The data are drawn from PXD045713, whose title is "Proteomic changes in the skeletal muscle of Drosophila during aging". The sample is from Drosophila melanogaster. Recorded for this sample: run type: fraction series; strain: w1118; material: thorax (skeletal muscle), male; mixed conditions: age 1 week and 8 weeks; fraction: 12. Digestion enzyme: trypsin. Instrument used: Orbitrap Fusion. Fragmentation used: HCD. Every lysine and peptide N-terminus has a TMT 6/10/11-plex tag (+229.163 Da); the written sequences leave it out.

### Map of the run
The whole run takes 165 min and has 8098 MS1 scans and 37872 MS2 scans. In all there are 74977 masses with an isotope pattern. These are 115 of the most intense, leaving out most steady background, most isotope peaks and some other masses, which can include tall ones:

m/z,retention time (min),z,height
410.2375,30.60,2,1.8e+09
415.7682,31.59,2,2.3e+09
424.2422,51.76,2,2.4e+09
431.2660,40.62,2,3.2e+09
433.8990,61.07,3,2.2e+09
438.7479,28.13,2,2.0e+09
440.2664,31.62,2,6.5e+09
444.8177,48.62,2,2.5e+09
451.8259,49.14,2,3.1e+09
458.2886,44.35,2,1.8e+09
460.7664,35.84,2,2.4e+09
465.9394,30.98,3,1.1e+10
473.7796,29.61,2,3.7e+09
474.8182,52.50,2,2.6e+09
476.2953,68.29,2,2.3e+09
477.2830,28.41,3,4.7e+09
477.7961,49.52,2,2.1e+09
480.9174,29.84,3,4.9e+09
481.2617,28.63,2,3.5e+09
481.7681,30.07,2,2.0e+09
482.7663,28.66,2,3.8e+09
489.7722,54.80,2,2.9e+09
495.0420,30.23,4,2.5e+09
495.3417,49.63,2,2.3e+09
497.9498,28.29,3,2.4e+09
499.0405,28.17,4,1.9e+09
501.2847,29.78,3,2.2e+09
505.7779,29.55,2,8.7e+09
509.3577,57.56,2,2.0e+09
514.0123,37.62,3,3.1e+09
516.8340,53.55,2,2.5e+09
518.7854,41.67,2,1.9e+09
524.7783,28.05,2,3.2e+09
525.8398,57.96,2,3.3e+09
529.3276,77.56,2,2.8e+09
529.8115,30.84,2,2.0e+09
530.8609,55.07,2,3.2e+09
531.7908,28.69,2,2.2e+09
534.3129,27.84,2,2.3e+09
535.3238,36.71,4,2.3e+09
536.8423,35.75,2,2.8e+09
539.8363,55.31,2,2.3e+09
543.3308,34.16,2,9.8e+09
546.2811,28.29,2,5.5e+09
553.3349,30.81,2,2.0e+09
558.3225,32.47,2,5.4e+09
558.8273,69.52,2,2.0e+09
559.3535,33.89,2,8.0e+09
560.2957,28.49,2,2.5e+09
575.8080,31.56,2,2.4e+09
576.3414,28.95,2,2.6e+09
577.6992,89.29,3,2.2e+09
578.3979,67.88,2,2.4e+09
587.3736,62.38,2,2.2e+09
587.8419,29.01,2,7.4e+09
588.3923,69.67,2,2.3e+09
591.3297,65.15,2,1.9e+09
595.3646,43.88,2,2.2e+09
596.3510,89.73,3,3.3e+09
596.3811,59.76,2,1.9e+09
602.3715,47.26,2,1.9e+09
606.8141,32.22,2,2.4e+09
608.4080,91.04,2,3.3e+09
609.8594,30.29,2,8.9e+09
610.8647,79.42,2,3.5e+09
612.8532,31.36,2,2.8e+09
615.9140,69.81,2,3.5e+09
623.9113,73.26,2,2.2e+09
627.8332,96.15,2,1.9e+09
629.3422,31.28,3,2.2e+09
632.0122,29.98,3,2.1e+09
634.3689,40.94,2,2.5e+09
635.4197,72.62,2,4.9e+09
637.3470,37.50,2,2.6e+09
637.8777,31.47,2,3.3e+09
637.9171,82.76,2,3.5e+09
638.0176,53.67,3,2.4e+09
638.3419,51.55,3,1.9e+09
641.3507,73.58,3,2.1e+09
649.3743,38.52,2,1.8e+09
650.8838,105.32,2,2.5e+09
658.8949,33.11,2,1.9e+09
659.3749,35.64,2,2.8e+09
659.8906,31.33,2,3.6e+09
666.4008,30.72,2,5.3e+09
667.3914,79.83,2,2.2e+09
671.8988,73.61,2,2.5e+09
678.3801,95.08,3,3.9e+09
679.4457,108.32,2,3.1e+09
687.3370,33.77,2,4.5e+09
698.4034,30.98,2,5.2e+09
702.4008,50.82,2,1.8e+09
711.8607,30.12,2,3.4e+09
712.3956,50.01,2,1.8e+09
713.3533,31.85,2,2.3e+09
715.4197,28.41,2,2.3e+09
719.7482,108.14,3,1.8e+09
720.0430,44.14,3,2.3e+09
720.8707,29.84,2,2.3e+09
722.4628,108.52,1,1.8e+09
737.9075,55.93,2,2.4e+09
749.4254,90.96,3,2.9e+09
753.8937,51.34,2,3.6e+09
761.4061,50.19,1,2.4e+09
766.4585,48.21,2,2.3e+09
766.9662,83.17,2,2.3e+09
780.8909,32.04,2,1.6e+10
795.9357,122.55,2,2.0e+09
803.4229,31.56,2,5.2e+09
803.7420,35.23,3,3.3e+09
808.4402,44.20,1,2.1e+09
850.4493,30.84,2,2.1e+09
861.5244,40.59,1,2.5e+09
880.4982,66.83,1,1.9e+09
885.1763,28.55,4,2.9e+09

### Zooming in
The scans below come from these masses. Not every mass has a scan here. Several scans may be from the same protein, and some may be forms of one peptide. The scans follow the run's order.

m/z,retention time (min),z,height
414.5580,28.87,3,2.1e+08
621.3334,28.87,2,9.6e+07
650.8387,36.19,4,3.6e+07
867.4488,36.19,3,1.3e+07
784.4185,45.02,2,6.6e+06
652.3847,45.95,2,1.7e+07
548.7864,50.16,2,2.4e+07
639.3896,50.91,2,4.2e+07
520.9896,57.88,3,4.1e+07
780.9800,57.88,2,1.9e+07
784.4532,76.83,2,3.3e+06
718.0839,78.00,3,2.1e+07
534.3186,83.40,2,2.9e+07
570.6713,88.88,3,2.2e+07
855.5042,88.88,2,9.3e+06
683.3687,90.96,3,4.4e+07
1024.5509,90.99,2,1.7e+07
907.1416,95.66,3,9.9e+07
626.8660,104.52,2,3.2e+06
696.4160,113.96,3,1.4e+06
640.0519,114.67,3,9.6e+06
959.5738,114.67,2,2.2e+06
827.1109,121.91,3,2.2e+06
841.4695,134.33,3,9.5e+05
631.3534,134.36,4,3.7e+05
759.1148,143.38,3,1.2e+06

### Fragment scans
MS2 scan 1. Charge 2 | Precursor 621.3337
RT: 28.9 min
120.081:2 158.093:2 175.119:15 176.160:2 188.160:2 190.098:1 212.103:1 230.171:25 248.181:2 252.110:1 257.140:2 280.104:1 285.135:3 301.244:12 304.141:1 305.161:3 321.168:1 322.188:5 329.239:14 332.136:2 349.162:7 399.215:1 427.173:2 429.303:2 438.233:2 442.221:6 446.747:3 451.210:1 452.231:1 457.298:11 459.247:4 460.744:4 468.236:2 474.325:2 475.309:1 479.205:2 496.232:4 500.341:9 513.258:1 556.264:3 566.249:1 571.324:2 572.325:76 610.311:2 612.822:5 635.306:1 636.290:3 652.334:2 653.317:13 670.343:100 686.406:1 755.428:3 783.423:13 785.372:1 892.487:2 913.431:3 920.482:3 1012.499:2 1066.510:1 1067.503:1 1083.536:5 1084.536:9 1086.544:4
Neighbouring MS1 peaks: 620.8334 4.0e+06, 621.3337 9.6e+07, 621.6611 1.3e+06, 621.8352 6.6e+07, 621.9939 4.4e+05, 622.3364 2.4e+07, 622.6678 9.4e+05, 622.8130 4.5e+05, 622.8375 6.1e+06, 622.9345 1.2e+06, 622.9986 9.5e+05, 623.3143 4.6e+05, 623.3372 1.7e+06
Matched peaks:
* 670.343 = y5
* 572.325 = b3
* 230.171 = tag ion
* 175.119 = y1
* 329.239 = b1
* 783.423 = b5
* 653.317 = y5-NH3
* 301.244 = a1
* 457.298 = b2
* 349.162 = PNH internal
* 442.221 = y3-NH3
* 612.822 = p-NH3++
* 322.188 = y2
* 460.744 = b6++
* 459.247 = y3
* 496.232 = PNHF internal
* 913.431 = y7
* 556.264 = y4-NH3
* 285.135 = HF internal
* 920.482 = b6
* 305.161 = y2-NH3
* 755.428 = a5
* 892.487 = a6
* 158.093 = y1-NH3
* 429.303 = a2
* 120.081 = immonium F
* 257.140 = HF-CO internal
* 252.110 = NH internal
* 212.103 = PN internal
* 785.372 = y6
* 452.231 = b6-NH3++
Putative peptide: VQDPNHFR (prob. 0.99)
Protein: glycerol kinase (Gk2, Q961K9)

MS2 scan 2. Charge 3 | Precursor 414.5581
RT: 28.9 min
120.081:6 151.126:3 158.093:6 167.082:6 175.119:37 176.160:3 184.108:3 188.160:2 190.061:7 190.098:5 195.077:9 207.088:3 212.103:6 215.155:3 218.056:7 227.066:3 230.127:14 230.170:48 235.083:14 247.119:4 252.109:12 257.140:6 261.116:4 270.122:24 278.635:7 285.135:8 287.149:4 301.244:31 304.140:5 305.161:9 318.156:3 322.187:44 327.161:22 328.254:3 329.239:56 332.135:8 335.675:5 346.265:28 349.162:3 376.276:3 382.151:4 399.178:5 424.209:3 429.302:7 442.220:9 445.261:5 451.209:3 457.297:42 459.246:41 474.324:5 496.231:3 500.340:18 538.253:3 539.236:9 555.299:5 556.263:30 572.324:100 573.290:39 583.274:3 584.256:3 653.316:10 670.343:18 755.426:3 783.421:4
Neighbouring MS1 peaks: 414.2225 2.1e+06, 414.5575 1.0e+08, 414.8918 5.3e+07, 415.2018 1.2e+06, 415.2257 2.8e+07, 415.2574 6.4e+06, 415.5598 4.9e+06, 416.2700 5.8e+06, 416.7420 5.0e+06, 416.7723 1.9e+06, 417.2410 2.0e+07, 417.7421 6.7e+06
The same neutral mass as scan 1, in a different charge state and at about the same time. Shared peaks include scan 1's b1, b2, b3, b5, y1, y2, y3 and y5.
Matched peaks:
* 572.324 = b3
* 329.239 = b1
* 230.170 = tag ion
* 322.187 = y2
* 457.297 = b2
* 459.246 = y3
* 573.290 = y4
* 175.119 = y1
* 301.244 = a1
* 556.263 = y4-NH3
* 327.161 = y5-NH3++
* 670.343 = y5
* 230.127 = y3++
* 252.109 = NH internal
* 653.316 = y5-NH3
* 305.161 = y2-NH3
* 442.220 = y3-NH3
* 285.135 = HF internal
* 278.635 = y4-NH3++
* 429.302 = a2
* 257.140 = HF-CO internal
* 158.093 = y1-NH3
* 120.081 = immonium F
* 212.103 = PN internal
* 335.675 = y5++
* 555.299 = b3-NH3
* 399.178 = NHF internal
* 287.149 = y4++
* 783.421 = b5
* 349.162 = PNH internal
* 184.108 = PN-CO internal
* 755.426 = a5
* 496.231 = PNHF internal
Putative peptide: VQDPNHFR (prob. 0.99)
Protein: glycerol kinase (Gk2, Q961K9)

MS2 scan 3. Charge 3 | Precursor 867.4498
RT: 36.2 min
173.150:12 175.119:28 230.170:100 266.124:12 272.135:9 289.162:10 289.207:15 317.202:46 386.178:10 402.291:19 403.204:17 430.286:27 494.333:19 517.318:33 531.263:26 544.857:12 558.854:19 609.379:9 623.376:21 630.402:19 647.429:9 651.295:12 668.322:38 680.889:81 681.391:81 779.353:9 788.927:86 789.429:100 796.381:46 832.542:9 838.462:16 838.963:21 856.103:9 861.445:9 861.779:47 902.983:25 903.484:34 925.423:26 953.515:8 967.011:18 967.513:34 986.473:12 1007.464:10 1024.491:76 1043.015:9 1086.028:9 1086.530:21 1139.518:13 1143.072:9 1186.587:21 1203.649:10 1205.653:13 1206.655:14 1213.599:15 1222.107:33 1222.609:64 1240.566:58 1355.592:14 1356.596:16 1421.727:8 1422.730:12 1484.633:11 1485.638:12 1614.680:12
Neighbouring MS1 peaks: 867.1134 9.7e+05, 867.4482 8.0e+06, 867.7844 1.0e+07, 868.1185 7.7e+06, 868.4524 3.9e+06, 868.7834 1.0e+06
Matched peaks:
* 230.170 = tag ion
* 789.429 = b10++ isotope
* 788.927 = b10++
* 681.391 = b8++ isotope
* 680.889 = b8++
* 1024.491 = y8
* 1240.566 = y10
* 861.779 = p-NH3+++
* 796.381 = y6
* 317.202 = b1
* 668.322 = y5
* 967.513 = b13++ isotope
* 903.484 = b12++ isotope
* 517.318 = b3
* 175.119 = y1
* 430.286 = b2
* 531.263 = y4
* 925.423 = y7
* 902.983 = b12++
* 623.376 = b7++
* 838.963 = b11++ isotope
* 1086.530 = y16++ isotope
* 494.333 = b5++
* 630.402 = b4
* 402.291 = a2
* 558.854 = b6++
* 967.011 = b13++
* 403.204 = y3
* 1356.596 = y11 isotope
* 838.462 = b11++
* 289.207 = a1
* 1355.592 = y11
* 1139.518 = y9
* 1485.638 = y12 isotope
* 266.124 = QH internal
* 651.295 = y5-NH3
* 1484.633 = y12
* 289.162 = y2
* 386.178 = y3-NH3
* 1007.464 = y8-NH3
* 861.445 = p-H2O+++
* 272.135 = y2-NH3
* 1086.028 = y16++
* 779.353 = y6-NH3
Putative peptide: SISLKEEDTDVEQHQNNR (prob. 0.99)
Protein: LD30155p (lost, Q9VN21)

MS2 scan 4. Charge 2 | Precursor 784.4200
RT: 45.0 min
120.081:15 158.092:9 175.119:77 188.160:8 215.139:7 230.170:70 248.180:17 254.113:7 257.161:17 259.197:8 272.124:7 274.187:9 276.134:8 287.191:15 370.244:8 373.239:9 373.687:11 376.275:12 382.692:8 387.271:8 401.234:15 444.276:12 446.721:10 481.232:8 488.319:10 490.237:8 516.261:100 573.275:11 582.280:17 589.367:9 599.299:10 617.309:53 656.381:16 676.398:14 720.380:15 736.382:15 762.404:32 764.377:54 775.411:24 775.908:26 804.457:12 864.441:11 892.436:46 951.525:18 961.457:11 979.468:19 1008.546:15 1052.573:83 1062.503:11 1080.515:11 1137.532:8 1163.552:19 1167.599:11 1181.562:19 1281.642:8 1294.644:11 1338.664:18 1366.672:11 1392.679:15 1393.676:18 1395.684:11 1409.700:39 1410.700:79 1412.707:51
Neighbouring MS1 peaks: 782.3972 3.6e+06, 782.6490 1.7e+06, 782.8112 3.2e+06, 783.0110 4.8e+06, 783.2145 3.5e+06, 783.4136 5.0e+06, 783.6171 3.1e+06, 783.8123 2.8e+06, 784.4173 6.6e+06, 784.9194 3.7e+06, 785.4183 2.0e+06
Matched peaks:
* 516.261 = b3
* 1052.573 = y9
* 175.119 = y1
* 230.170 = tag ion
* 764.377 = b5
* 617.309 = b4
* 892.436 = b6
* 775.908 = p-NH3++
* 775.411 = p-H2O++
* 1181.562 = b9
* 1163.552 = b9-H2O
* 979.468 = b7
* 951.525 = y8
* 257.161 = y2-NH3
* 736.382 = a5
* 120.081 = immonium F
* 287.191 = b1
* 401.234 = b2
* 676.398 = y6
* 804.457 = y7
* 1294.644 = b10
* 1080.515 = b8
* 1167.599 = y10
* 961.457 = b7-H2O
* 864.441 = a6
* 1062.503 = b8-H2O
* 488.319 = y4
* 599.299 = b4-H2O
* 589.367 = y5
* 373.239 = a2
* 274.187 = y2
* 158.092 = y1-NH3
* 1281.642 = y11
* 276.134 = FQ internal
* 387.271 = y3
* 259.197 = a1
* 370.244 = y3-NH3
* 215.139 = TL internal
Putative peptide: GNDTFQSTTLVR (prob. 0.99)
Protein: Uncharacterized protein, isoform C (CG7701, A8DY97)

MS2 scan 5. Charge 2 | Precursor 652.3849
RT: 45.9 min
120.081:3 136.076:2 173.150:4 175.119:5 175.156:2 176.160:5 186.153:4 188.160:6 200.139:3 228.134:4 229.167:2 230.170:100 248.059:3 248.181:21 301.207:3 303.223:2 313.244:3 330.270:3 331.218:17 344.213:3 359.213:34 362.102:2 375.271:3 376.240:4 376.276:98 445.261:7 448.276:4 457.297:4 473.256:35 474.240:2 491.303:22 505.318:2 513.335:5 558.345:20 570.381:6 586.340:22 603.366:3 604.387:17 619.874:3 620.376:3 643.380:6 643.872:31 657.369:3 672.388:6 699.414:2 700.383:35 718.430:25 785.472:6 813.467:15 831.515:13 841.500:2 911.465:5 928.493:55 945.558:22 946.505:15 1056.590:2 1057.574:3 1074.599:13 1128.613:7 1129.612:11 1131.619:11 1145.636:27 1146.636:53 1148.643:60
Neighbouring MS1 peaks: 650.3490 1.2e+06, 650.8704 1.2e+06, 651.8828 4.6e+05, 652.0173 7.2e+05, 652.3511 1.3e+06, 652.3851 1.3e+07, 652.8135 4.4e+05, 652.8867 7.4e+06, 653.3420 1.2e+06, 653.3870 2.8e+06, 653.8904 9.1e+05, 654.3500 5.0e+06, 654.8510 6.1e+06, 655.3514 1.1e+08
Matched peaks:
* 230.170 = tag ion
* 376.276 = y1
* 928.493 = b6
* 700.383 = b4
* 473.256 = b2
* 359.213 = b1
* 643.872 = p-NH3++
* 718.430 = y4
* 491.303 = y2
* 586.340 = b3
* 945.558 = y6
* 558.345 = a3
* 604.387 = y3
* 331.218 = a1
* 813.467 = b5
* 831.515 = y5
* 445.261 = a2
* 643.380 = p-H2O++
* 785.472 = a5
* 672.388 = a4
* 911.465 = b6-NH3
* 228.134 = NL internal
* 200.139 = NL-CO internal
Putative peptide: ENLNLDK (prob. 0.99)
Protein: Uncharacterized protein, isoform D (CG14308, Q9VE69)

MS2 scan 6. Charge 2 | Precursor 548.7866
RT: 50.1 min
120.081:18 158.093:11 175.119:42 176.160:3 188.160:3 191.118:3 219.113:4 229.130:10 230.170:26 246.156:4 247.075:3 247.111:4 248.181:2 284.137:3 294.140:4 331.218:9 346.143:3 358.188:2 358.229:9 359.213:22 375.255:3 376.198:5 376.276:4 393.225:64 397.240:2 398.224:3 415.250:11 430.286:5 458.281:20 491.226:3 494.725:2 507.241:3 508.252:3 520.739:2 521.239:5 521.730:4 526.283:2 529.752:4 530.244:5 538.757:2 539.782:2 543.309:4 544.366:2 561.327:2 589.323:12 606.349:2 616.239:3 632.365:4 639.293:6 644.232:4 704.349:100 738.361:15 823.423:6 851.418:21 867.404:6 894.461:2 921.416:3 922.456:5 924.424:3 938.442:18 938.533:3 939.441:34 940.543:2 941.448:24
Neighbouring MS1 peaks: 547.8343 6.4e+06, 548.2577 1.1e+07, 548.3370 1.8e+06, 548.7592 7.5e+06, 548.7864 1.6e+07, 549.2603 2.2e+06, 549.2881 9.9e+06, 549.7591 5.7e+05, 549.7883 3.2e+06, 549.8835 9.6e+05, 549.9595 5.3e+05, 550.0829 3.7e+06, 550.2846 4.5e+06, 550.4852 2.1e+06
Matched peaks:
* 704.349 = b4
* 393.225 = y3
* 175.119 = y1
* 230.170 = tag ion
* 359.213 = b1
* 851.418 = b5
* 458.281 = b2
* 120.081 = immonium F
* 738.361 = y6
* 589.323 = b3
* 158.093 = y1-NH3
* 229.130 = y2-NH3
* 331.218 = a1
* 823.423 = a5
* 639.293 = y5
* 376.198 = y3-NH3
* 430.286 = a2
* 922.456 = b6
* 219.113 = FA internal
* 246.156 = y2
* 346.143 = VMD internal
* 508.252 = y4
* 491.226 = y4-NH3
* 191.118 = FA-CO internal
* 247.075 = MD internal
* 894.461 = a6
* 539.782 = p-H2O++
* 561.327 = a3
Putative peptide: EVMDFAR (prob. 0.99)
Protein: DEAD-box helicase Dbp80 (Dbp80, O61305)

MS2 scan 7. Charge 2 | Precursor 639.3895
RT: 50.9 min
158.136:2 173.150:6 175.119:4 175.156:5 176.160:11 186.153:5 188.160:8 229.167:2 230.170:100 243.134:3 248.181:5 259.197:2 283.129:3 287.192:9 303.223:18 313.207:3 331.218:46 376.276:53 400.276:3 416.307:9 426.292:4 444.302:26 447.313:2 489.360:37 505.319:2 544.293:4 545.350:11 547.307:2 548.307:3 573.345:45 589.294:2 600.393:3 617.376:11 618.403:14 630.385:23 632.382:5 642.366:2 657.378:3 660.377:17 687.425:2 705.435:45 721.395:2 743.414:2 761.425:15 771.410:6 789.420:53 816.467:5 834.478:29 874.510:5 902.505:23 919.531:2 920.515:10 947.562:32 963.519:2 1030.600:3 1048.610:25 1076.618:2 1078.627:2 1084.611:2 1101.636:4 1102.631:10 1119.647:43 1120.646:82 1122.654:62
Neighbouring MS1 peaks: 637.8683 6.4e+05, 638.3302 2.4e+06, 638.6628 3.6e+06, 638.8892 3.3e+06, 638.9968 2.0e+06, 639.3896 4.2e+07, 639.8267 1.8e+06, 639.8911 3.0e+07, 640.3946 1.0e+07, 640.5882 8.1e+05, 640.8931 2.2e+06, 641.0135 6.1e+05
Matched peaks:
* 230.170 = tag ion
* 376.276 = y1
* 789.420 = b5
* 331.218 = b1
* 705.435 = y4
* 573.345 = b3
* 489.360 = y2
* 947.562 = y6
* 834.478 = y5
* 444.302 = b2
* 902.505 = b6
* 630.385 = p-H2O++
* 303.223 = a1
* 660.377 = b4
* 761.425 = a5
* 618.403 = y3
* 545.350 = a3
* 416.307 = a2
* 771.410 = b5-H2O
* 874.510 = a6
* 816.467 = y5-H2O
* 632.382 = a4
* 426.292 = b2-H2O
* 600.393 = y3-H2O
* 243.134 = LE internal
* 642.366 = b4-H2O
* 687.425 = y4-H2O
Putative peptide: TLESELK (prob. 0.99)
Protein: Spondin-1 (Dmel\CG17739, Q7K3Y9)

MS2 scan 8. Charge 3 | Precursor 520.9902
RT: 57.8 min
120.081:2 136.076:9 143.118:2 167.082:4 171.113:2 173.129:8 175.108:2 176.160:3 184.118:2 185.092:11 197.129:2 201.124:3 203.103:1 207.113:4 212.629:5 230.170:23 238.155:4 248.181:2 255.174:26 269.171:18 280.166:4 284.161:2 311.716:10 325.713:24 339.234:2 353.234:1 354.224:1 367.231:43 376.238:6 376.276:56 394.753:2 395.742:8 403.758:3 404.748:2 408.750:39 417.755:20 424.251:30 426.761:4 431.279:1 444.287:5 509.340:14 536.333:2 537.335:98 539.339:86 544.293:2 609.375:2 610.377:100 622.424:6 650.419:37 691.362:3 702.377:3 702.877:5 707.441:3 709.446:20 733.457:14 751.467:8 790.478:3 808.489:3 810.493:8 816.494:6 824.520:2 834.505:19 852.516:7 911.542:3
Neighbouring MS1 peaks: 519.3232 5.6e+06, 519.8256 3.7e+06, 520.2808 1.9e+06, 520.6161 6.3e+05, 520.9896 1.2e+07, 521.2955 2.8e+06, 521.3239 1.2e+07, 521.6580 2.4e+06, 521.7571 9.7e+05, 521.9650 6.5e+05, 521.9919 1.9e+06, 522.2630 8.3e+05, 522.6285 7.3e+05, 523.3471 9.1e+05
Matched peaks:
* 610.377 = y3
* 537.335 = b3
* 539.339 = y2
* 376.276 = y1
* 367.231 = b1
* 650.419 = b4
* 424.251 = b2
* 325.713 = b4++
* 230.170 = tag ion
* 417.755 = b6-H2O++
* 709.446 = y4
* 834.505 = b6-H2O
* 269.171 = b3++
* 733.457 = b5-H2O
* 509.340 = a3
* 185.092 = TT-H2O internal
* 136.076 = immonium Y
* 173.129 = TV-CO internal
* 810.493 = y5
* 751.467 = b5
* 852.516 = b6
* 622.424 = a4
* 376.238 = b5++
* 212.629 = b2++
* 426.761 = b6++
* 201.124 = TV internal
* 911.542 = y6
* 143.118 = GL-CO internal
* 339.234 = a1
* 824.520 = a6
* 171.113 = GL internal
* 184.118 = b1++
* 175.108 = TT-CO internal
* 203.103 = TT internal
Putative peptide: HGLLTTVAYK (prob. 0.99)
Protein: glycerol kinase (Gk2, Q961K9)

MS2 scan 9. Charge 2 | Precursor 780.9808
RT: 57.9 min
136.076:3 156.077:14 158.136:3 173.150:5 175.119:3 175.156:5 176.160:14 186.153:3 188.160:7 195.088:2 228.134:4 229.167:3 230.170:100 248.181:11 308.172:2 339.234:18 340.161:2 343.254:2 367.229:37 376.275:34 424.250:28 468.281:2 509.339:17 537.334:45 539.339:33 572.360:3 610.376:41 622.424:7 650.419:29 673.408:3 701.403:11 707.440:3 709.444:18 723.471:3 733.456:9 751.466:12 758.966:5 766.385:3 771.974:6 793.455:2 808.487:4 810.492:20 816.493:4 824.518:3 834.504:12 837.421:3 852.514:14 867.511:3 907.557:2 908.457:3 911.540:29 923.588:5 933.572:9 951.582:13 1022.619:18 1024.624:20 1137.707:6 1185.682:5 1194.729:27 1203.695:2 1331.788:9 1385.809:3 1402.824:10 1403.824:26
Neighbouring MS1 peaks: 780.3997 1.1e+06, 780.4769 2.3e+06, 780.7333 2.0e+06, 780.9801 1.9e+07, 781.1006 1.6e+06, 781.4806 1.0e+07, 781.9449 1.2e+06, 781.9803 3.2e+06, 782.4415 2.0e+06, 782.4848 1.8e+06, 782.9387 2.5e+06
Same neutral mass as scan 8, at another charge and at about the same time. Recurring here: that scan's b5, b6, y1, y2, y3, y4, y5 and y6.
Matched peaks:
* 230.170 = tag ion
* 537.334 = b3
* 610.376 = y3
* 367.229 = b1
* 376.275 = y1
* 539.339 = y2
* 650.419 = b4
* 911.540 = y6
* 424.250 = b2
* 1194.729 = y9
* 810.492 = y5
* 1024.624 = y7
* 339.234 = a1
* 709.444 = y4
* 1022.619 = b8
* 509.339 = a3
* 852.514 = b6
* 951.582 = b7
* 834.504 = b6-H2O
* 751.466 = b5
* 933.572 = b7-H2O
* 733.456 = b5-H2O
* 622.424 = a4
* 1137.707 = y8
* 771.974 = p-H2O++
* 1185.682 = b9
* 923.588 = a7
* 136.076 = immonium Y
* 723.471 = a5
* 824.518 = a6
Putative peptide: HGLLTTVAYK (prob. 0.99)
Protein: glycerol kinase (Gk2, Q961K9)
Another precursor seems to contribute: ITQEPQNYEVAAGQSATFR/3 at m/z 780.40, with y1 175.119, b3 572.360, b4 701.403, y7 766.385, y8 837.421, y9 908.457

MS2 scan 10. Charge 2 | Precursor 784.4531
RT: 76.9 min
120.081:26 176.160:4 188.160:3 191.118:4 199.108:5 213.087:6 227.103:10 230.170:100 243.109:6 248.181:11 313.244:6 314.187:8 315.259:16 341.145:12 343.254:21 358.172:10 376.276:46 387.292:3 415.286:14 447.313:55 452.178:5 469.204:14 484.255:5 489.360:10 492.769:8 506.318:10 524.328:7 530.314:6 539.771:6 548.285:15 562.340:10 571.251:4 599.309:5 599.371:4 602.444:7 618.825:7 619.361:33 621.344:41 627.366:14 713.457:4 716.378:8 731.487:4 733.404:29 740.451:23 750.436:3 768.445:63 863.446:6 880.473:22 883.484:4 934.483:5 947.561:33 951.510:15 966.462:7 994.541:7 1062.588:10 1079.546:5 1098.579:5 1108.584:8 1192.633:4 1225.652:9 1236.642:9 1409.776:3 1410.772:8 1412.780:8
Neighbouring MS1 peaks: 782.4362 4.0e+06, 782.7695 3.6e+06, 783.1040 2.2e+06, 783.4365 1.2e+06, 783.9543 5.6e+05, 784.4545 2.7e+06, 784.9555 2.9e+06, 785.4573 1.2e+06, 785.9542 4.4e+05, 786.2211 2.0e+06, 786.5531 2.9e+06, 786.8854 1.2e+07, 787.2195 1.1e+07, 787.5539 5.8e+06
Matched peaks:
* 230.170 = tag ion
* 376.276 = y1
* 621.344 = b3
* 947.561 = y6
* 343.254 = b1
* 315.259 = a1
* 489.360 = y2
* 1062.588 = y7
* 506.318 = b2
* 1225.652 = y8
* 602.444 = y3
* 966.462 = b6
* 1079.546 = b7
* 731.487 = y4
* 1192.633 = b8
Putative peptide: IYDSEELLK (prob. 0.99)
Protein: Asparagine--tRNA ligase, cytoplasmic (AsnRS, Q9V434)

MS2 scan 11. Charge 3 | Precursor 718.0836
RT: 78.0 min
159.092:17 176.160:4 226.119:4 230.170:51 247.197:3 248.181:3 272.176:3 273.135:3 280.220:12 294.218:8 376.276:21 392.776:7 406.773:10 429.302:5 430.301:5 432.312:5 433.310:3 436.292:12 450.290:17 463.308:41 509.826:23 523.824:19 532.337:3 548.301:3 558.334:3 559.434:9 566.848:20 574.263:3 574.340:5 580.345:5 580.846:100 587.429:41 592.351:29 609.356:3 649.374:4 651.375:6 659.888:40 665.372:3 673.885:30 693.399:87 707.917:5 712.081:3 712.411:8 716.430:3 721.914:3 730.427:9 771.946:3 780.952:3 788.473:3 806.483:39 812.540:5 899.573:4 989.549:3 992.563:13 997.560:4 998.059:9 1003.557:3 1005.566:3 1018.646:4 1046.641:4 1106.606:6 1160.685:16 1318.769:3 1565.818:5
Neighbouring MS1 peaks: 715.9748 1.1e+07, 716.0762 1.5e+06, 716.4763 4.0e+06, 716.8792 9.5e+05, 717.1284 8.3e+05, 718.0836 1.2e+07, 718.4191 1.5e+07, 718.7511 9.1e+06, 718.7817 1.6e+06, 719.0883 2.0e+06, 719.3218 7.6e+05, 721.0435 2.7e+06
Matched peaks:
* 580.846 = b6++
* 693.399 = y4
* 230.170 = tag ion
* 463.308 = y2
* 587.429 = b1
* 806.483 = y5
* 673.885 = b7++
* 592.351 = y3
* 376.276 = y1
* 523.824 = b5++
* 450.290 = b4++
* 159.092 = immonium W
* 1160.685 = b6
* 992.563 = y6
* 406.773 = b3++
* 730.427 = b8++
* 559.434 = a1
* 712.411 = p-NH3+++
* 294.218 = b1++
* 1106.606 = y7
* 1565.818 = y11
* 574.340 = y3-H2O
* 812.540 = b3
* 899.573 = b4
* 1046.641 = b5
* 226.119 = PQ internal
* 1018.646 = a5
* 712.081 = p-H2O+++
* 574.263 = PQSFN internal
* 780.952 = b9++
* 771.946 = b9-H2O++
* 721.914 = b8-NH3++
* 665.372 = b7-NH3++
* 788.473 = y5-H2O
Putative peptide: KPQSFNWLTESK (prob. 0.99)
Protein: 2-hydroxyacyl-CoA lyase (Hacl, Q7K3B7)

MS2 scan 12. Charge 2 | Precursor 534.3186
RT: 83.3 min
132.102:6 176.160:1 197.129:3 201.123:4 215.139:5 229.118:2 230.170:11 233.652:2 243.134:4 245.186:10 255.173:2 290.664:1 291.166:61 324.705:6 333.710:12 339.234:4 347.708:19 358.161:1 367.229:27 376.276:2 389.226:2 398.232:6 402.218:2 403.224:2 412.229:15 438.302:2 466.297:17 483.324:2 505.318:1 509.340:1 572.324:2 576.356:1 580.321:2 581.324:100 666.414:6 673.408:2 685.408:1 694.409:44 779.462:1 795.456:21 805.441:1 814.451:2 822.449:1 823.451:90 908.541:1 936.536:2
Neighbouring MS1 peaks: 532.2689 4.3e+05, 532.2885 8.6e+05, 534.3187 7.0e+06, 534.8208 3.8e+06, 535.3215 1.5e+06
Matched peaks:
* 581.324 = b3
* 823.451 = b5
* 694.409 = b4
* 367.229 = b1
* 795.456 = a5
* 347.708 = b4++
* 466.297 = b2
* 412.229 = b5++
* 230.170 = tag ion
* 245.186 = y2
* 132.102 = y1
* 666.414 = a4
* 215.139 = LE-CO internal
* 243.134 = LE internal
* 339.234 = a1
* 201.123 = DL-CO internal
* 936.536 = b6
* 438.302 = a2
* 403.224 = b5-H2O++
* 229.118 = DL internal
* 908.541 = a6
* 358.161 = DLE internal
* 805.441 = b5-H2O
Putative peptide: HVDLEIL (prob. 0.99)
Protein: Proton-coupled zinc antiporter SLC30A9, mitochondrial (ZnT49B, A1Z935)

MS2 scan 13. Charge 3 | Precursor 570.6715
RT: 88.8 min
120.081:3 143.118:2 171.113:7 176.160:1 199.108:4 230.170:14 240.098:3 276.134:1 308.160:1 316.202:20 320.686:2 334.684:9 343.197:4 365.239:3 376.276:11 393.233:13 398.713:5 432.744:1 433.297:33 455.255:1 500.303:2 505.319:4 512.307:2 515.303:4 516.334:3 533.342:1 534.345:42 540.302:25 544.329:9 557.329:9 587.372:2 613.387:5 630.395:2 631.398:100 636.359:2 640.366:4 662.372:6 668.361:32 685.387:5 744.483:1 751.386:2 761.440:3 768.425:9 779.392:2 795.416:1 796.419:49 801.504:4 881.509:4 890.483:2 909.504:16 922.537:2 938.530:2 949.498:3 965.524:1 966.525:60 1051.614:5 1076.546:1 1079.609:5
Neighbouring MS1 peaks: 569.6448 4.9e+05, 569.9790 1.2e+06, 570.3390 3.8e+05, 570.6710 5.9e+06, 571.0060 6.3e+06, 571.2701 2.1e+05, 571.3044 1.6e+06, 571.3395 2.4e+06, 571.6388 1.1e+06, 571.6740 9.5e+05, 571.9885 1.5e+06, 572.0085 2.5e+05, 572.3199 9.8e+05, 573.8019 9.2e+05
Matched peaks:
* 631.398 = y4
* 966.525 = b6
* 796.419 = b4
* 534.345 = y3
* 433.297 = y2
* 668.361 = b3
* 540.302 = b2
* 316.202 = y4++
* 909.504 = b5
* 230.170 = tag ion
* 393.233 = b1
* 376.276 = y1
* 768.425 = a4
* 171.113 = LG internal
* 1079.609 = b7
* 613.387 = y4-H2O
* 1051.614 = a7
* 640.366 = a3
* 881.509 = a5
* 801.504 = y6
* 199.108 = PT internal
* 516.334 = y3-H2O
* 365.239 = a1
* 949.498 = b6-NH3
* 120.081 = immonium F
* 512.307 = a2
* 143.118 = LG-CO internal
* 779.392 = b4-NH3
* 938.530 = a6
* 744.483 = y5
* 276.134 = FQ internal
Putative peptide: YFQQLGIPTGK (prob. 0.99)
Protein: Uncharacterized protein (Dmel\CG42711, M9MRH9)

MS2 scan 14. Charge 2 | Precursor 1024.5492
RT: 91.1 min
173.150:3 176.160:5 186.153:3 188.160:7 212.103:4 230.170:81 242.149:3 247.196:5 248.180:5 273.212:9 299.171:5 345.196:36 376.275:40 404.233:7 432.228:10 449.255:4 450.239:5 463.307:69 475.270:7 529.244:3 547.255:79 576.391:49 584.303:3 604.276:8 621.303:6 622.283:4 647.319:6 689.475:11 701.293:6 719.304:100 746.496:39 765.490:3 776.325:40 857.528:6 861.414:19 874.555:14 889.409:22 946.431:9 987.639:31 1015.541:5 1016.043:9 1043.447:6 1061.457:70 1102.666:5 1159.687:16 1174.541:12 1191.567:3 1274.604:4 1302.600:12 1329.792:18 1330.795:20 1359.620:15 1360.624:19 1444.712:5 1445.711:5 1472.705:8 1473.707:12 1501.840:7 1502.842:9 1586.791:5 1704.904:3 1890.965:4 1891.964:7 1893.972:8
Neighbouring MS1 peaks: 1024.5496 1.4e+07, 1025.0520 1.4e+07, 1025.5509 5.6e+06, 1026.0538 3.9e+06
Matched peaks:
* 719.304 = b5
* 230.170 = tag ion
* 547.255 = b3
* 1061.457 = b9
* 463.307 = y2
* 576.391 = y3
* 776.325 = b6
* 376.275 = y1
* 746.496 = y5
* 345.196 = b1
* 987.639 = y7
* 889.409 = b7
* 1330.795 = y11 isotope
* 861.414 = a7
* 1360.624 = b12 isotope
* 1329.792 = y11
* 1159.687 = y9
* 1359.620 = b12
* 874.555 = y6
* 1174.541 = b10
* 1302.600 = b11
* 1473.707 = b13 isotope
* 689.475 = y4
* 432.228 = b2
* 946.431 = b8
* 1502.842 = y13 isotope
* 1016.043 = p-NH3++
* 604.276 = b4
* 1472.705 = b13
* 1501.840 = y13
* 404.233 = a2
* 857.528 = y6-NH3
* 1043.447 = b9-H2O
* 701.293 = b5-H2O
* 1445.711 = a13 isotope
* 1444.712 = a13
* 299.171 = LQG internal
* 1102.666 = y8
* 1015.541 = p-H2O++
* 1274.604 = a11
* 529.244 = b3-H2O
* 242.149 = LQ internal
Putative peptide: DSDGDGIGDLQGIISK (prob. 0.99)
Protein: alpha-glucosidase (Mal-A6, A1Z7F1)

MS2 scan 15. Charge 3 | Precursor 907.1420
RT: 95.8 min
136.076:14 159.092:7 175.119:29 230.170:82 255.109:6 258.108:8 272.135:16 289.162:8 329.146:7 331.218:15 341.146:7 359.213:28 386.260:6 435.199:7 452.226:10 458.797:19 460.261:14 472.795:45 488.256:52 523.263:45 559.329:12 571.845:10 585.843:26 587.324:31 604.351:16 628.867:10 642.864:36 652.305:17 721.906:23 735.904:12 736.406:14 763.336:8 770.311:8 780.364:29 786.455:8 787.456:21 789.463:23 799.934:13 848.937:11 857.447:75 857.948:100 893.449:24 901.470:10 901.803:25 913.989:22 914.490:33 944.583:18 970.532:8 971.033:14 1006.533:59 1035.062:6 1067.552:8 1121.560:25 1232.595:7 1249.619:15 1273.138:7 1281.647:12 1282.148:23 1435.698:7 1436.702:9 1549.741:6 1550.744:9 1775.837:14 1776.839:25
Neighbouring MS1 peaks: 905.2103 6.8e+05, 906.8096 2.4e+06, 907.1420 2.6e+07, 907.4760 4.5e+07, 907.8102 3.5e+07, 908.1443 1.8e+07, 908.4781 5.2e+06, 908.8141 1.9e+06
Matched peaks:
* 857.948 = b10++ isotope
* 230.170 = tag ion
* 857.447 = b10++
* 1006.533 = y8
* 488.256 = b2
* 523.263 = y4
* 472.795 = b4++
* 642.864 = b7++
* 914.490 = b11++ isotope
* 587.324 = b3
* 780.364 = y6
* 175.119 = y1
* 359.213 = b1
* 585.843 = b6++
* 1121.560 = y9
* 1776.839 = y14 isotope
* 901.803 = p-NH3+++ isotope
* 893.449 = y7
* 913.989 = b11++
* 944.583 = b4
* 652.305 = y5
* 272.135 = y2-NH3
* 331.218 = a1
* 1249.619 = y10
* 1775.837 = y14
* 136.076 = immonium Y
* 736.406 = b8++ isotope
* 460.261 = a2
* 971.033 = b12++ isotope
* 799.934 = b9++
* 735.904 = b8++
* 559.329 = a3
* 848.937 = b10-NH3++
* 901.470 = p-NH3+++
* 452.226 = y3
* 1436.702 = y11 isotope
* 1550.744 = y12 isotope
* 289.162 = y2
* 970.532 = b12++
* 770.311 = PENWQD internal
* 258.108 = QE internal
* 763.336 = y6-NH3
* 1232.595 = y10-NH3
* 159.092 = immonium W
* 1435.698 = y11
* 329.146 = QEA internal
* 341.146 = PEN internal
* 435.199 = y3-NH3
* 1549.741 = y12
Putative peptide: EEVKPENWQDLIQEAYNR (prob. 0.99)
Protein: Aldehyde oxidase 1 (AOX1, Q9VF53)

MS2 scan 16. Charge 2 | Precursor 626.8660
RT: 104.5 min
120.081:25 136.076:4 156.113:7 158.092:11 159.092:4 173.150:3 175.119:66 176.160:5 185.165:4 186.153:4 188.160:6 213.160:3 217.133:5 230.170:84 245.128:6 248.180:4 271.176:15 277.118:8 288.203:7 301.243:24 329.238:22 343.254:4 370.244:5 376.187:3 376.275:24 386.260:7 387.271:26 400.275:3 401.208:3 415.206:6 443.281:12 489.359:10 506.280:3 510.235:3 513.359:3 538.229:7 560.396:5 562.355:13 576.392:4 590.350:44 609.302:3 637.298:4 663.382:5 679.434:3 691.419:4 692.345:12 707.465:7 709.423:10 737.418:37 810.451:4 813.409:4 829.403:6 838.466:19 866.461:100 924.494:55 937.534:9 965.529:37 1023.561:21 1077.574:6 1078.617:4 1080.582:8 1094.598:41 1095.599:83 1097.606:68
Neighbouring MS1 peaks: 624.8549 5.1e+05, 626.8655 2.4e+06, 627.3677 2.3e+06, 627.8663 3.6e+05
Matched peaks:
* 866.461 = b6
* 230.170 = tag ion
* 175.119 = y1
* 924.494 = y8
* 590.350 = b4
* 965.529 = b7
* 737.418 = b5
* 387.271 = y3
* 120.081 = immonium F
* 301.243 = a1
* 329.238 = b1
* 838.466 = a6
* 271.176 = y2-NH3
* 562.355 = a4
* 443.281 = b3
* 158.092 = y1-NH3
* 709.423 = a5
* 937.534 = a7
* 277.118 = FE internal
* 386.260 = b2
* 288.203 = y2
* 663.382 = y5
* 370.244 = y3-NH3
* 810.451 = y6
* 1078.617 = b8
* 185.165 = VL-CO internal
* 213.160 = VL internal
* 376.187 = FEV internal
Putative peptide: VGGFFEVLR (prob. 0.99)
Protein: RE18886p (Smvt, Q8SXJ9)

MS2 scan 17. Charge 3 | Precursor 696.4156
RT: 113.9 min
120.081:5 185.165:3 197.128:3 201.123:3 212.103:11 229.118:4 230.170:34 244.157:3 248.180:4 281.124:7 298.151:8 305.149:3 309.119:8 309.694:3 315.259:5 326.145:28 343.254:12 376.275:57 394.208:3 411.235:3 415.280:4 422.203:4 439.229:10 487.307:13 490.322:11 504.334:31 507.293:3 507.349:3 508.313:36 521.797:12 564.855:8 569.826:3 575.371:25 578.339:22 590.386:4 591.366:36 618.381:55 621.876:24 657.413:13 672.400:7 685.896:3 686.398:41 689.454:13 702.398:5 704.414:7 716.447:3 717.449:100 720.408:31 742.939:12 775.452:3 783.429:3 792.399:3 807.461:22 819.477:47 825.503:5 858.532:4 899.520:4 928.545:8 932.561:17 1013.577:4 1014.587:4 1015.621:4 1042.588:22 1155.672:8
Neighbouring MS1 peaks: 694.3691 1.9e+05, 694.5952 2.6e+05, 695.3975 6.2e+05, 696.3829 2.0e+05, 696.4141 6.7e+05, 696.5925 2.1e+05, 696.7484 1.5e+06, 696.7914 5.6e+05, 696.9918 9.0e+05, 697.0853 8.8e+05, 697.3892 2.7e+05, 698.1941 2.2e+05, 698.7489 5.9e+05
Matched peaks:
* 717.449 = b4
* 376.275 = y1
* 618.381 = b3
* 819.477 = y5
* 591.366 = y3
* 230.170 = tag ion
* 504.334 = y2
* 720.408 = y4
* 326.145 = PNN internal
* 1042.588 = b7
* 932.561 = y6
* 689.454 = a4
* 487.307 = y2-NH3
* 343.254 = b1
* 212.103 = PN internal
* 490.322 = b2
* 439.229 = QVPN internal
* 1155.672 = b8
* 928.545 = b6
* 120.081 = immonium F
* 702.398 = y4-H2O
* 315.259 = a1
* 1014.587 = a7
* 590.386 = a3
* 229.118 = VE internal
* 201.123 = VE-CO internal
* 685.896 = y10++
* 197.128 = VP internal
* 244.157 = y2-NH3++
Putative peptide: LFQVPNNLIVESQK (prob. 0.99)
Protein: Rho GTPase-activating protein conundrum (conu, Q8T0G4)

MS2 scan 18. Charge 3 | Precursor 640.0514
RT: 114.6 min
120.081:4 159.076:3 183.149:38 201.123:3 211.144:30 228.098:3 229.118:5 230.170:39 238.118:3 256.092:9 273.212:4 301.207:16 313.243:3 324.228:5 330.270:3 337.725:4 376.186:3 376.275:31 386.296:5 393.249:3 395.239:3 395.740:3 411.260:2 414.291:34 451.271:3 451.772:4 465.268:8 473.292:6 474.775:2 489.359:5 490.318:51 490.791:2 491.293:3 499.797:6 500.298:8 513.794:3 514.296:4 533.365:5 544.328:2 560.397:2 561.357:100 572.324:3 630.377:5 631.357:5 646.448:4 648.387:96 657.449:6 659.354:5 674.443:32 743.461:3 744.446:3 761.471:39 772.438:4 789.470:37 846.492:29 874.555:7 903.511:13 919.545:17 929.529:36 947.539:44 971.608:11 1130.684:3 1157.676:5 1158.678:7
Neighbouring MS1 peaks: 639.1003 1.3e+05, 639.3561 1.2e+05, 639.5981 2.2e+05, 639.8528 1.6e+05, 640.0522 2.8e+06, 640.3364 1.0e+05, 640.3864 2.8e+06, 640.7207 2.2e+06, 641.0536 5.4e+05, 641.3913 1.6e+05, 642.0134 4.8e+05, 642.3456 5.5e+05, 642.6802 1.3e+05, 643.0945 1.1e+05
Matched peaks:
* 561.357 = b3
* 648.387 = y4
* 490.318 = y2
* 947.539 = b7
* 230.170 = tag ion
* 761.471 = y5
* 183.149 = PL-CO internal
* 789.470 = b5
* 929.529 = b7-H2O
* 414.291 = b2
* 674.443 = b4
* 376.275 = y1
* 211.144 = PL internal
* 846.492 = b6
* 919.545 = a7
* 301.207 = b1
* 971.608 = y7
* 874.555 = y6
* 473.292 = y2-NH3
* 386.296 = a2
* 324.228 = PLL internal
* 631.357 = y4-NH3
* 533.365 = a3
* 630.377 = y4-H2O
* 229.118 = ID internal
* 1157.676 = b9
* 120.081 = immonium F
* 646.448 = a4
* 273.212 = a1
* 743.461 = y5-H2O
* 201.123 = LS internal
* 744.446 = y5-NH3
* 159.076 = GT internal
* 376.186 = FID internal
* 411.260 = PLLS internal
* 544.328 = y3-NH3
Putative peptide: AIFIDGTPLLSANK (prob. 0.99)
Protein: GH01794p (Rcd5, Q9VZJ3)

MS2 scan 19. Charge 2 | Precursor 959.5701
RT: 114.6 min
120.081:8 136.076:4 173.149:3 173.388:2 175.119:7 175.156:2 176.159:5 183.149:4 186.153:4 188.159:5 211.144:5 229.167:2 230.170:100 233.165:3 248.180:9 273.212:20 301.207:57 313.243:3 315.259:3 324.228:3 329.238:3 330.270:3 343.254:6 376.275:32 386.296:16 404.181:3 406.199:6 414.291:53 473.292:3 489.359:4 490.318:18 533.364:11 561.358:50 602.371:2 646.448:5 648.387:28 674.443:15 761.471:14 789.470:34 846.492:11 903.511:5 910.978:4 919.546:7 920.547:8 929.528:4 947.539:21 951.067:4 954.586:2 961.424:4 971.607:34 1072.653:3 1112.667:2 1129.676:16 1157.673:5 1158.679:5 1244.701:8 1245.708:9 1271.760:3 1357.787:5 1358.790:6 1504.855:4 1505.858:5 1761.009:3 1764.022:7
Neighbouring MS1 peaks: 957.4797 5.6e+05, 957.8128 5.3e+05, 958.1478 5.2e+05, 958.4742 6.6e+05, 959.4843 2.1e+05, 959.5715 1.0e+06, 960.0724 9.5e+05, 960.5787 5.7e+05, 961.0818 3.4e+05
Same neutral mass as scan 18, in a different charge state and at about the same time. Shared peaks include scan 18's b6, b7, b9, y1, y2, y4, y5 and y7.
Matched peaks:
* 230.170 = tag ion
* 301.207 = b1
* 414.291 = b2
* 561.358 = b3
* 971.607 = y7
* 789.470 = b5
* 376.275 = y1
* 648.387 = y4
* 947.539 = b7
* 273.212 = a1
* 490.318 = y2
* 1129.676 = y9
* 386.296 = a2
* 674.443 = b4
* 761.471 = y5
* 846.492 = b6
* 533.364 = a3
* 1245.708 = y10 isotope
* 1244.701 = y10
* 920.547 = a7 isotope
* 120.081 = immonium F
* 919.546 = a7
* 1358.790 = b11 isotope
* 1505.858 = y12 isotope
* 1158.679 = b9 isotope
* 211.144 = PL internal
* 1157.673 = b9
* 1357.787 = b11
* 646.448 = a4
* 1504.855 = y12
* 929.528 = b7-H2O
* 951.067 = p-NH3++
* 183.149 = PL-CO internal
* 1072.653 = y8
* 324.228 = PLL internal
* 473.292 = y2-NH3
* 954.586 = y7-NH3
Putative peptide: AIFIDGTPLLSANK (prob. 0.99)
Protein: GH01794p (Rcd5, Q9VZJ3)

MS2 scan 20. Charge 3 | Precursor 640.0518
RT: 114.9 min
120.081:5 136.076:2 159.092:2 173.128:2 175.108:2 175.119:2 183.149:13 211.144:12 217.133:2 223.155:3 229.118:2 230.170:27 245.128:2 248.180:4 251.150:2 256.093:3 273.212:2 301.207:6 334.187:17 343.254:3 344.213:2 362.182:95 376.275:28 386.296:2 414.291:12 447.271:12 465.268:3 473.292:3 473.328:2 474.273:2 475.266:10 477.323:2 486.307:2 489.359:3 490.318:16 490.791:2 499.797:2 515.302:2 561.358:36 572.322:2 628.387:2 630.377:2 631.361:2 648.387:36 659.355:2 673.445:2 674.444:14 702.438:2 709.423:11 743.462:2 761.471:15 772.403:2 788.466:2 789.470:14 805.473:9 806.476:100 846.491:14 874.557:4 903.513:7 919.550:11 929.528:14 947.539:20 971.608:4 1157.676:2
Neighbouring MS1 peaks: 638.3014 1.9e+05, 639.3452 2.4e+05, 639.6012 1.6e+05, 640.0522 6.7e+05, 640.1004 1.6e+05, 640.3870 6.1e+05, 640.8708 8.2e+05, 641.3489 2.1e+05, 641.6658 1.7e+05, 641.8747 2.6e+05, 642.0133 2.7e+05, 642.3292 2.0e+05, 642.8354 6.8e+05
The same precursor as scan 18 and at about the same time. Shared peaks include scan 18's b7, b9, y1, y2, y4, y5, y6 and y7.
Matched peaks:
* 648.387 = y4
* 561.358 = b3
* 376.275 = y1
* 230.170 = tag ion
* 947.539 = b7
* 490.318 = y2
* 761.471 = y5
* 929.528 = b7-H2O
* 674.444 = b4
* 846.491 = b6
* 789.470 = b5
* 414.291 = b2
* 919.550 = a7
* 301.207 = b1
* 120.081 = immonium F
* 971.608 = y7
* 874.557 = y6
* 473.292 = y2-NH3
* 1157.676 = b9
* 386.296 = a2
* 486.307 = y7++
* 631.361 = y4-NH3
* 630.377 = y4-H2O
* 743.462 = y5-H2O
* 273.212 = a1
Putative peptide: AIFIDGTPLLSANK (prob. 0.99)
Protein: GH01794p (Rcd5, Q9VZJ3)

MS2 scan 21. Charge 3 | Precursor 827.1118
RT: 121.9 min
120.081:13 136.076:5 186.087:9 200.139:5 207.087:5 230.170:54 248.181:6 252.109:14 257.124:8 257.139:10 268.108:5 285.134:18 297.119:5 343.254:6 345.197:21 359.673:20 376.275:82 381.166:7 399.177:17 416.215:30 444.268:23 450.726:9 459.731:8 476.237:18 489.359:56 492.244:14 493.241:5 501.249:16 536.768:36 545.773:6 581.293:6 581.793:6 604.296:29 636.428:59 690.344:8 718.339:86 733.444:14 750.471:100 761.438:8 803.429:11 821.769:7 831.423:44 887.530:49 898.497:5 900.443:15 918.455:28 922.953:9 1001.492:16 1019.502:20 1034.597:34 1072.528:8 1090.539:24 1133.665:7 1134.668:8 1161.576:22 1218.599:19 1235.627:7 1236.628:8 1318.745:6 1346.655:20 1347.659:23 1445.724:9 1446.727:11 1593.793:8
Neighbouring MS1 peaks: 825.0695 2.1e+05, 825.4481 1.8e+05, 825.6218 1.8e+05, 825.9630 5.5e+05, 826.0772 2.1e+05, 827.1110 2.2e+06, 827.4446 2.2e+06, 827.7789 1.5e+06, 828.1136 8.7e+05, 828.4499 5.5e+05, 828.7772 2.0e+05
Matched peaks:
* 750.471 = y4
* 718.339 = b4
* 376.275 = y1
* 636.428 = y3
* 489.359 = y2
* 230.170 = tag ion
* 887.530 = y5
* 831.423 = b5
* 1034.597 = y6
* 416.215 = NLST internal
* 604.296 = b3
* 918.455 = b6
* 1090.539 = b8
* 1347.659 = b11 isotope
* 444.268 = y5++
* 1161.576 = b9
* 345.197 = b1
* 1019.502 = b7
* 1346.655 = b11
* 1218.599 = b10
* 285.134 = FH internal
* 476.237 = b2
* 399.177 = FHN internal
* 1001.492 = b7-H2O
* 900.443 = b6-H2O
* 252.109 = HN internal
* 733.444 = y4-NH3
* 120.081 = immonium F
* 1446.727 = b12 isotope
* 803.429 = a5
* 257.139 = FH-CO internal
* 186.087 = GQ internal
* 1445.724 = b12
* 1072.528 = b8-H2O
* 1134.668 = y7 isotope
* 257.124 = AGQ internal
* 690.344 = a4
* 1133.665 = y7
* 1318.745 = y9
Putative peptide: DMQNLSTAAGQVFHNFLK (prob. 0.99)
Protein: Vacuolar protein sorting-associated protein 53 homolog (Vps53, Q9VQY8)

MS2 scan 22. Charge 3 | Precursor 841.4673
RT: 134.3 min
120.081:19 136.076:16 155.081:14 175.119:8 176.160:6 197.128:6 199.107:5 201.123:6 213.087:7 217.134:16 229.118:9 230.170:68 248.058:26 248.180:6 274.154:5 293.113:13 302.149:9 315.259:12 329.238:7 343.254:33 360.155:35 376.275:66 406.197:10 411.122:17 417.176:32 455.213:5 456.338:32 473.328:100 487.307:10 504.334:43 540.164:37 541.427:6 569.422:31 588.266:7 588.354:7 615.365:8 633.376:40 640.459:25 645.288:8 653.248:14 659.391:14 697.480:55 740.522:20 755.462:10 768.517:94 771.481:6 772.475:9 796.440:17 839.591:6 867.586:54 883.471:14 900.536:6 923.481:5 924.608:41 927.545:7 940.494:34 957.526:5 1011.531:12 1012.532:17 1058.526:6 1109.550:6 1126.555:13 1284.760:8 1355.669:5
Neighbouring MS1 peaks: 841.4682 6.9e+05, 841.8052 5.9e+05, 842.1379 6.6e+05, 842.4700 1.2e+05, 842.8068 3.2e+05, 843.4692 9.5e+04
Matched peaks:
* 768.517 = b6
* 230.170 = tag ion
* 376.275 = y1
* 697.480 = b5
* 867.586 = b7
* 504.334 = y2
* 924.608 = b8
* 633.376 = y3
* 360.155 = PFD internal
* 940.494 = y6
* 343.254 = b1
* 417.176 = GPFD internal
* 456.338 = b2
* 569.422 = b3
* 640.459 = b4
* 740.522 = a6
* 120.081 = immonium F
* 796.440 = y4
* 136.076 = immonium Y
* 155.081 = GP internal
* 883.471 = y5
* 293.113 = YE internal
* 1126.555 = y8
* 1011.531 = y7
* 315.259 = a1
* 487.307 = y2-NH3
* 229.118 = DL internal
* 302.149 = GPF internal
* 615.365 = y3-H2O
* 588.266 = PFDLD internal
* 839.591 = a7
* 541.427 = a3
* 201.123 = DL-CO internal
Putative peptide: ILLAGAVGPFDLDAGSYEQK (prob. 0.99)
Protein: Hat-trick, isoform D (htk, Q9VWP5)

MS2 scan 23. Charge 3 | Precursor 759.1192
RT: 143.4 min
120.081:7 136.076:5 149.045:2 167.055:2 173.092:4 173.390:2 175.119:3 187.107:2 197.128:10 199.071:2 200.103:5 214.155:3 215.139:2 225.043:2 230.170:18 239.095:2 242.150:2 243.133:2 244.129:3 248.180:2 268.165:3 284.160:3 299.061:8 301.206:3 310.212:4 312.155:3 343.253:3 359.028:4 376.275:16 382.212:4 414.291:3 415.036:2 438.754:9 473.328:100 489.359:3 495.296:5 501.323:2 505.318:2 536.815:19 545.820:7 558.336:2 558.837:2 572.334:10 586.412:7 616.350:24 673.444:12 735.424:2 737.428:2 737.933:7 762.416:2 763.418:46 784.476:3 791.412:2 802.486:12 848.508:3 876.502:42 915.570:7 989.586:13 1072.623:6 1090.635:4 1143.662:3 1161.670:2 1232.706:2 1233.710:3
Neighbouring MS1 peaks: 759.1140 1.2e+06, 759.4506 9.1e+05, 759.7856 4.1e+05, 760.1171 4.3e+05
Matched peaks:
* 473.328 = y2
* 763.418 = b5
* 876.502 = b6
* 616.350 = b4
* 230.170 = tag ion
* 376.275 = y1
* 989.586 = b7
* 673.444 = y4
* 802.486 = y5
* 197.128 = LT-H2O internal
* 120.081 = immonium F
* 915.570 = y6
* 586.412 = y3
* 1072.623 = b8-H2O
* 200.103 = AQ internal
* 173.092 = TA internal
* 1090.635 = b8
* 414.291 = b2
* 1233.710 = b10 isotope
* 784.476 = y5-H2O
* 1143.662 = b9-H2O
* 301.206 = b1
* 848.508 = a6
* 244.129 = TAA internal
* 214.155 = QL-CO internal
* 1232.706 = b10
* 215.139 = LT internal
* 1161.670 = b9
* 243.133 = LE internal
* 501.323 = b3
* 242.150 = QL internal
* 735.424 = a5
Putative peptide: AISDFLLTAAQLESLPK (prob. 0.99)
Protein: Proton-coupled zinc antiporter SLC30A9, mitochondrial (ZnT49B, A1Z935)

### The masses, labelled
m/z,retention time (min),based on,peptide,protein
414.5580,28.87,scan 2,VQDPNHFR,Gk2
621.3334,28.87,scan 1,VQDPNHFR,Gk2
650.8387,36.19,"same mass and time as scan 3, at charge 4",SISLKEEDTDVEQHQNNR,lost
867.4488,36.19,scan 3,SISLKEEDTDVEQHQNNR,lost
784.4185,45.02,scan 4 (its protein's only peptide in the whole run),GNDTFQSTTLVR,"Uncharacterized protein, isoform C (A8DY97) (rests on one peptide)"
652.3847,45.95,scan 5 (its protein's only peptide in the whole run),ENLNLDK,"Uncharacterized protein, isoform D (Q9VE69) (rests on one peptide)"
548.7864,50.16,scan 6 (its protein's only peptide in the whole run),EVMDFAR,Dbp80 (rests on one peptide)
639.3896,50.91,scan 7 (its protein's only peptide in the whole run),TLESELK,Spondin-1 (Q7K3Y9) (rests on one peptide)
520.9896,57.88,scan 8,HGLLTTVAYK,Gk2
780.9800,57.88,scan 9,HGLLTTVAYK,Gk2
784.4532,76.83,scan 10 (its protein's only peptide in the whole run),IYDSEELLK,AsnRS (rests on one peptide)
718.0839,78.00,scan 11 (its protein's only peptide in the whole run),KPQSFNWLTESK,Hacl (rests on one peptide)
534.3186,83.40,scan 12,HVDLEIL,ZnT49B
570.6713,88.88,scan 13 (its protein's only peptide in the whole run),YFQQLGIPTGK,Uncharacterized protein (M9MRH9) (rests on one peptide)
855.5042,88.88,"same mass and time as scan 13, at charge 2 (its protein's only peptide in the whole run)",YFQQLGIPTGK,Uncharacterized protein (M9MRH9) (rests on one peptide)
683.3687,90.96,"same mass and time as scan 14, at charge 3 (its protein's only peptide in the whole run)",DSDGDGIGDLQGIISK,Mal-A6 (rests on one peptide)
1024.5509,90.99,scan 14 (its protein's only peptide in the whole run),DSDGDGIGDLQGIISK,Mal-A6 (rests on one peptide)
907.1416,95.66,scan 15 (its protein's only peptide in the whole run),EEVKPENWQDLIQEAYNR,AOX1 (rests on one peptide)
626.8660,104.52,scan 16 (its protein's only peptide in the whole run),VGGFFEVLR,Smvt (rests on one peptide)
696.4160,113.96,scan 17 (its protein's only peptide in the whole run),LFQVPNNLIVESQK,conu (rests on one peptide)
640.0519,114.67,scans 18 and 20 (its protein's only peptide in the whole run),AIFIDGTPLLSANK,Rcd5 (rests on one peptide)
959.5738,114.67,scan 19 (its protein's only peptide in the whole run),AIFIDGTPLLSANK,Rcd5 (rests on one peptide)
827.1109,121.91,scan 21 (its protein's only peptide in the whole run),DMQNLSTAAGQVFHNFLK,Vps53 (rests on one peptide)
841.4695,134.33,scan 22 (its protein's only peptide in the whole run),ILLAGAVGPFDLDAGSYEQK,htk (rests on one peptide)
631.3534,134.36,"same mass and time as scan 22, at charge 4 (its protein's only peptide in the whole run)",ILLAGAVGPFDLDAGSYEQK,htk (rests on one peptide)
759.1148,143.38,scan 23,AISDFLLTAAQLESLPK,ZnT49B

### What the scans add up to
- Scans 1, 2, 8 and 9: 2 peptides of glycerol kinase (Gk2, Q961K9). These scans cover residues 150-157 and 316-325 of its 576 residues.
- Scans 12 and 23: 2 peptides of Proton-coupled zinc antiporter SLC30A9, mitochondrial (ZnT49B, A1Z935). These scans cover residues 223-239 and 654-660 of its 660 residues.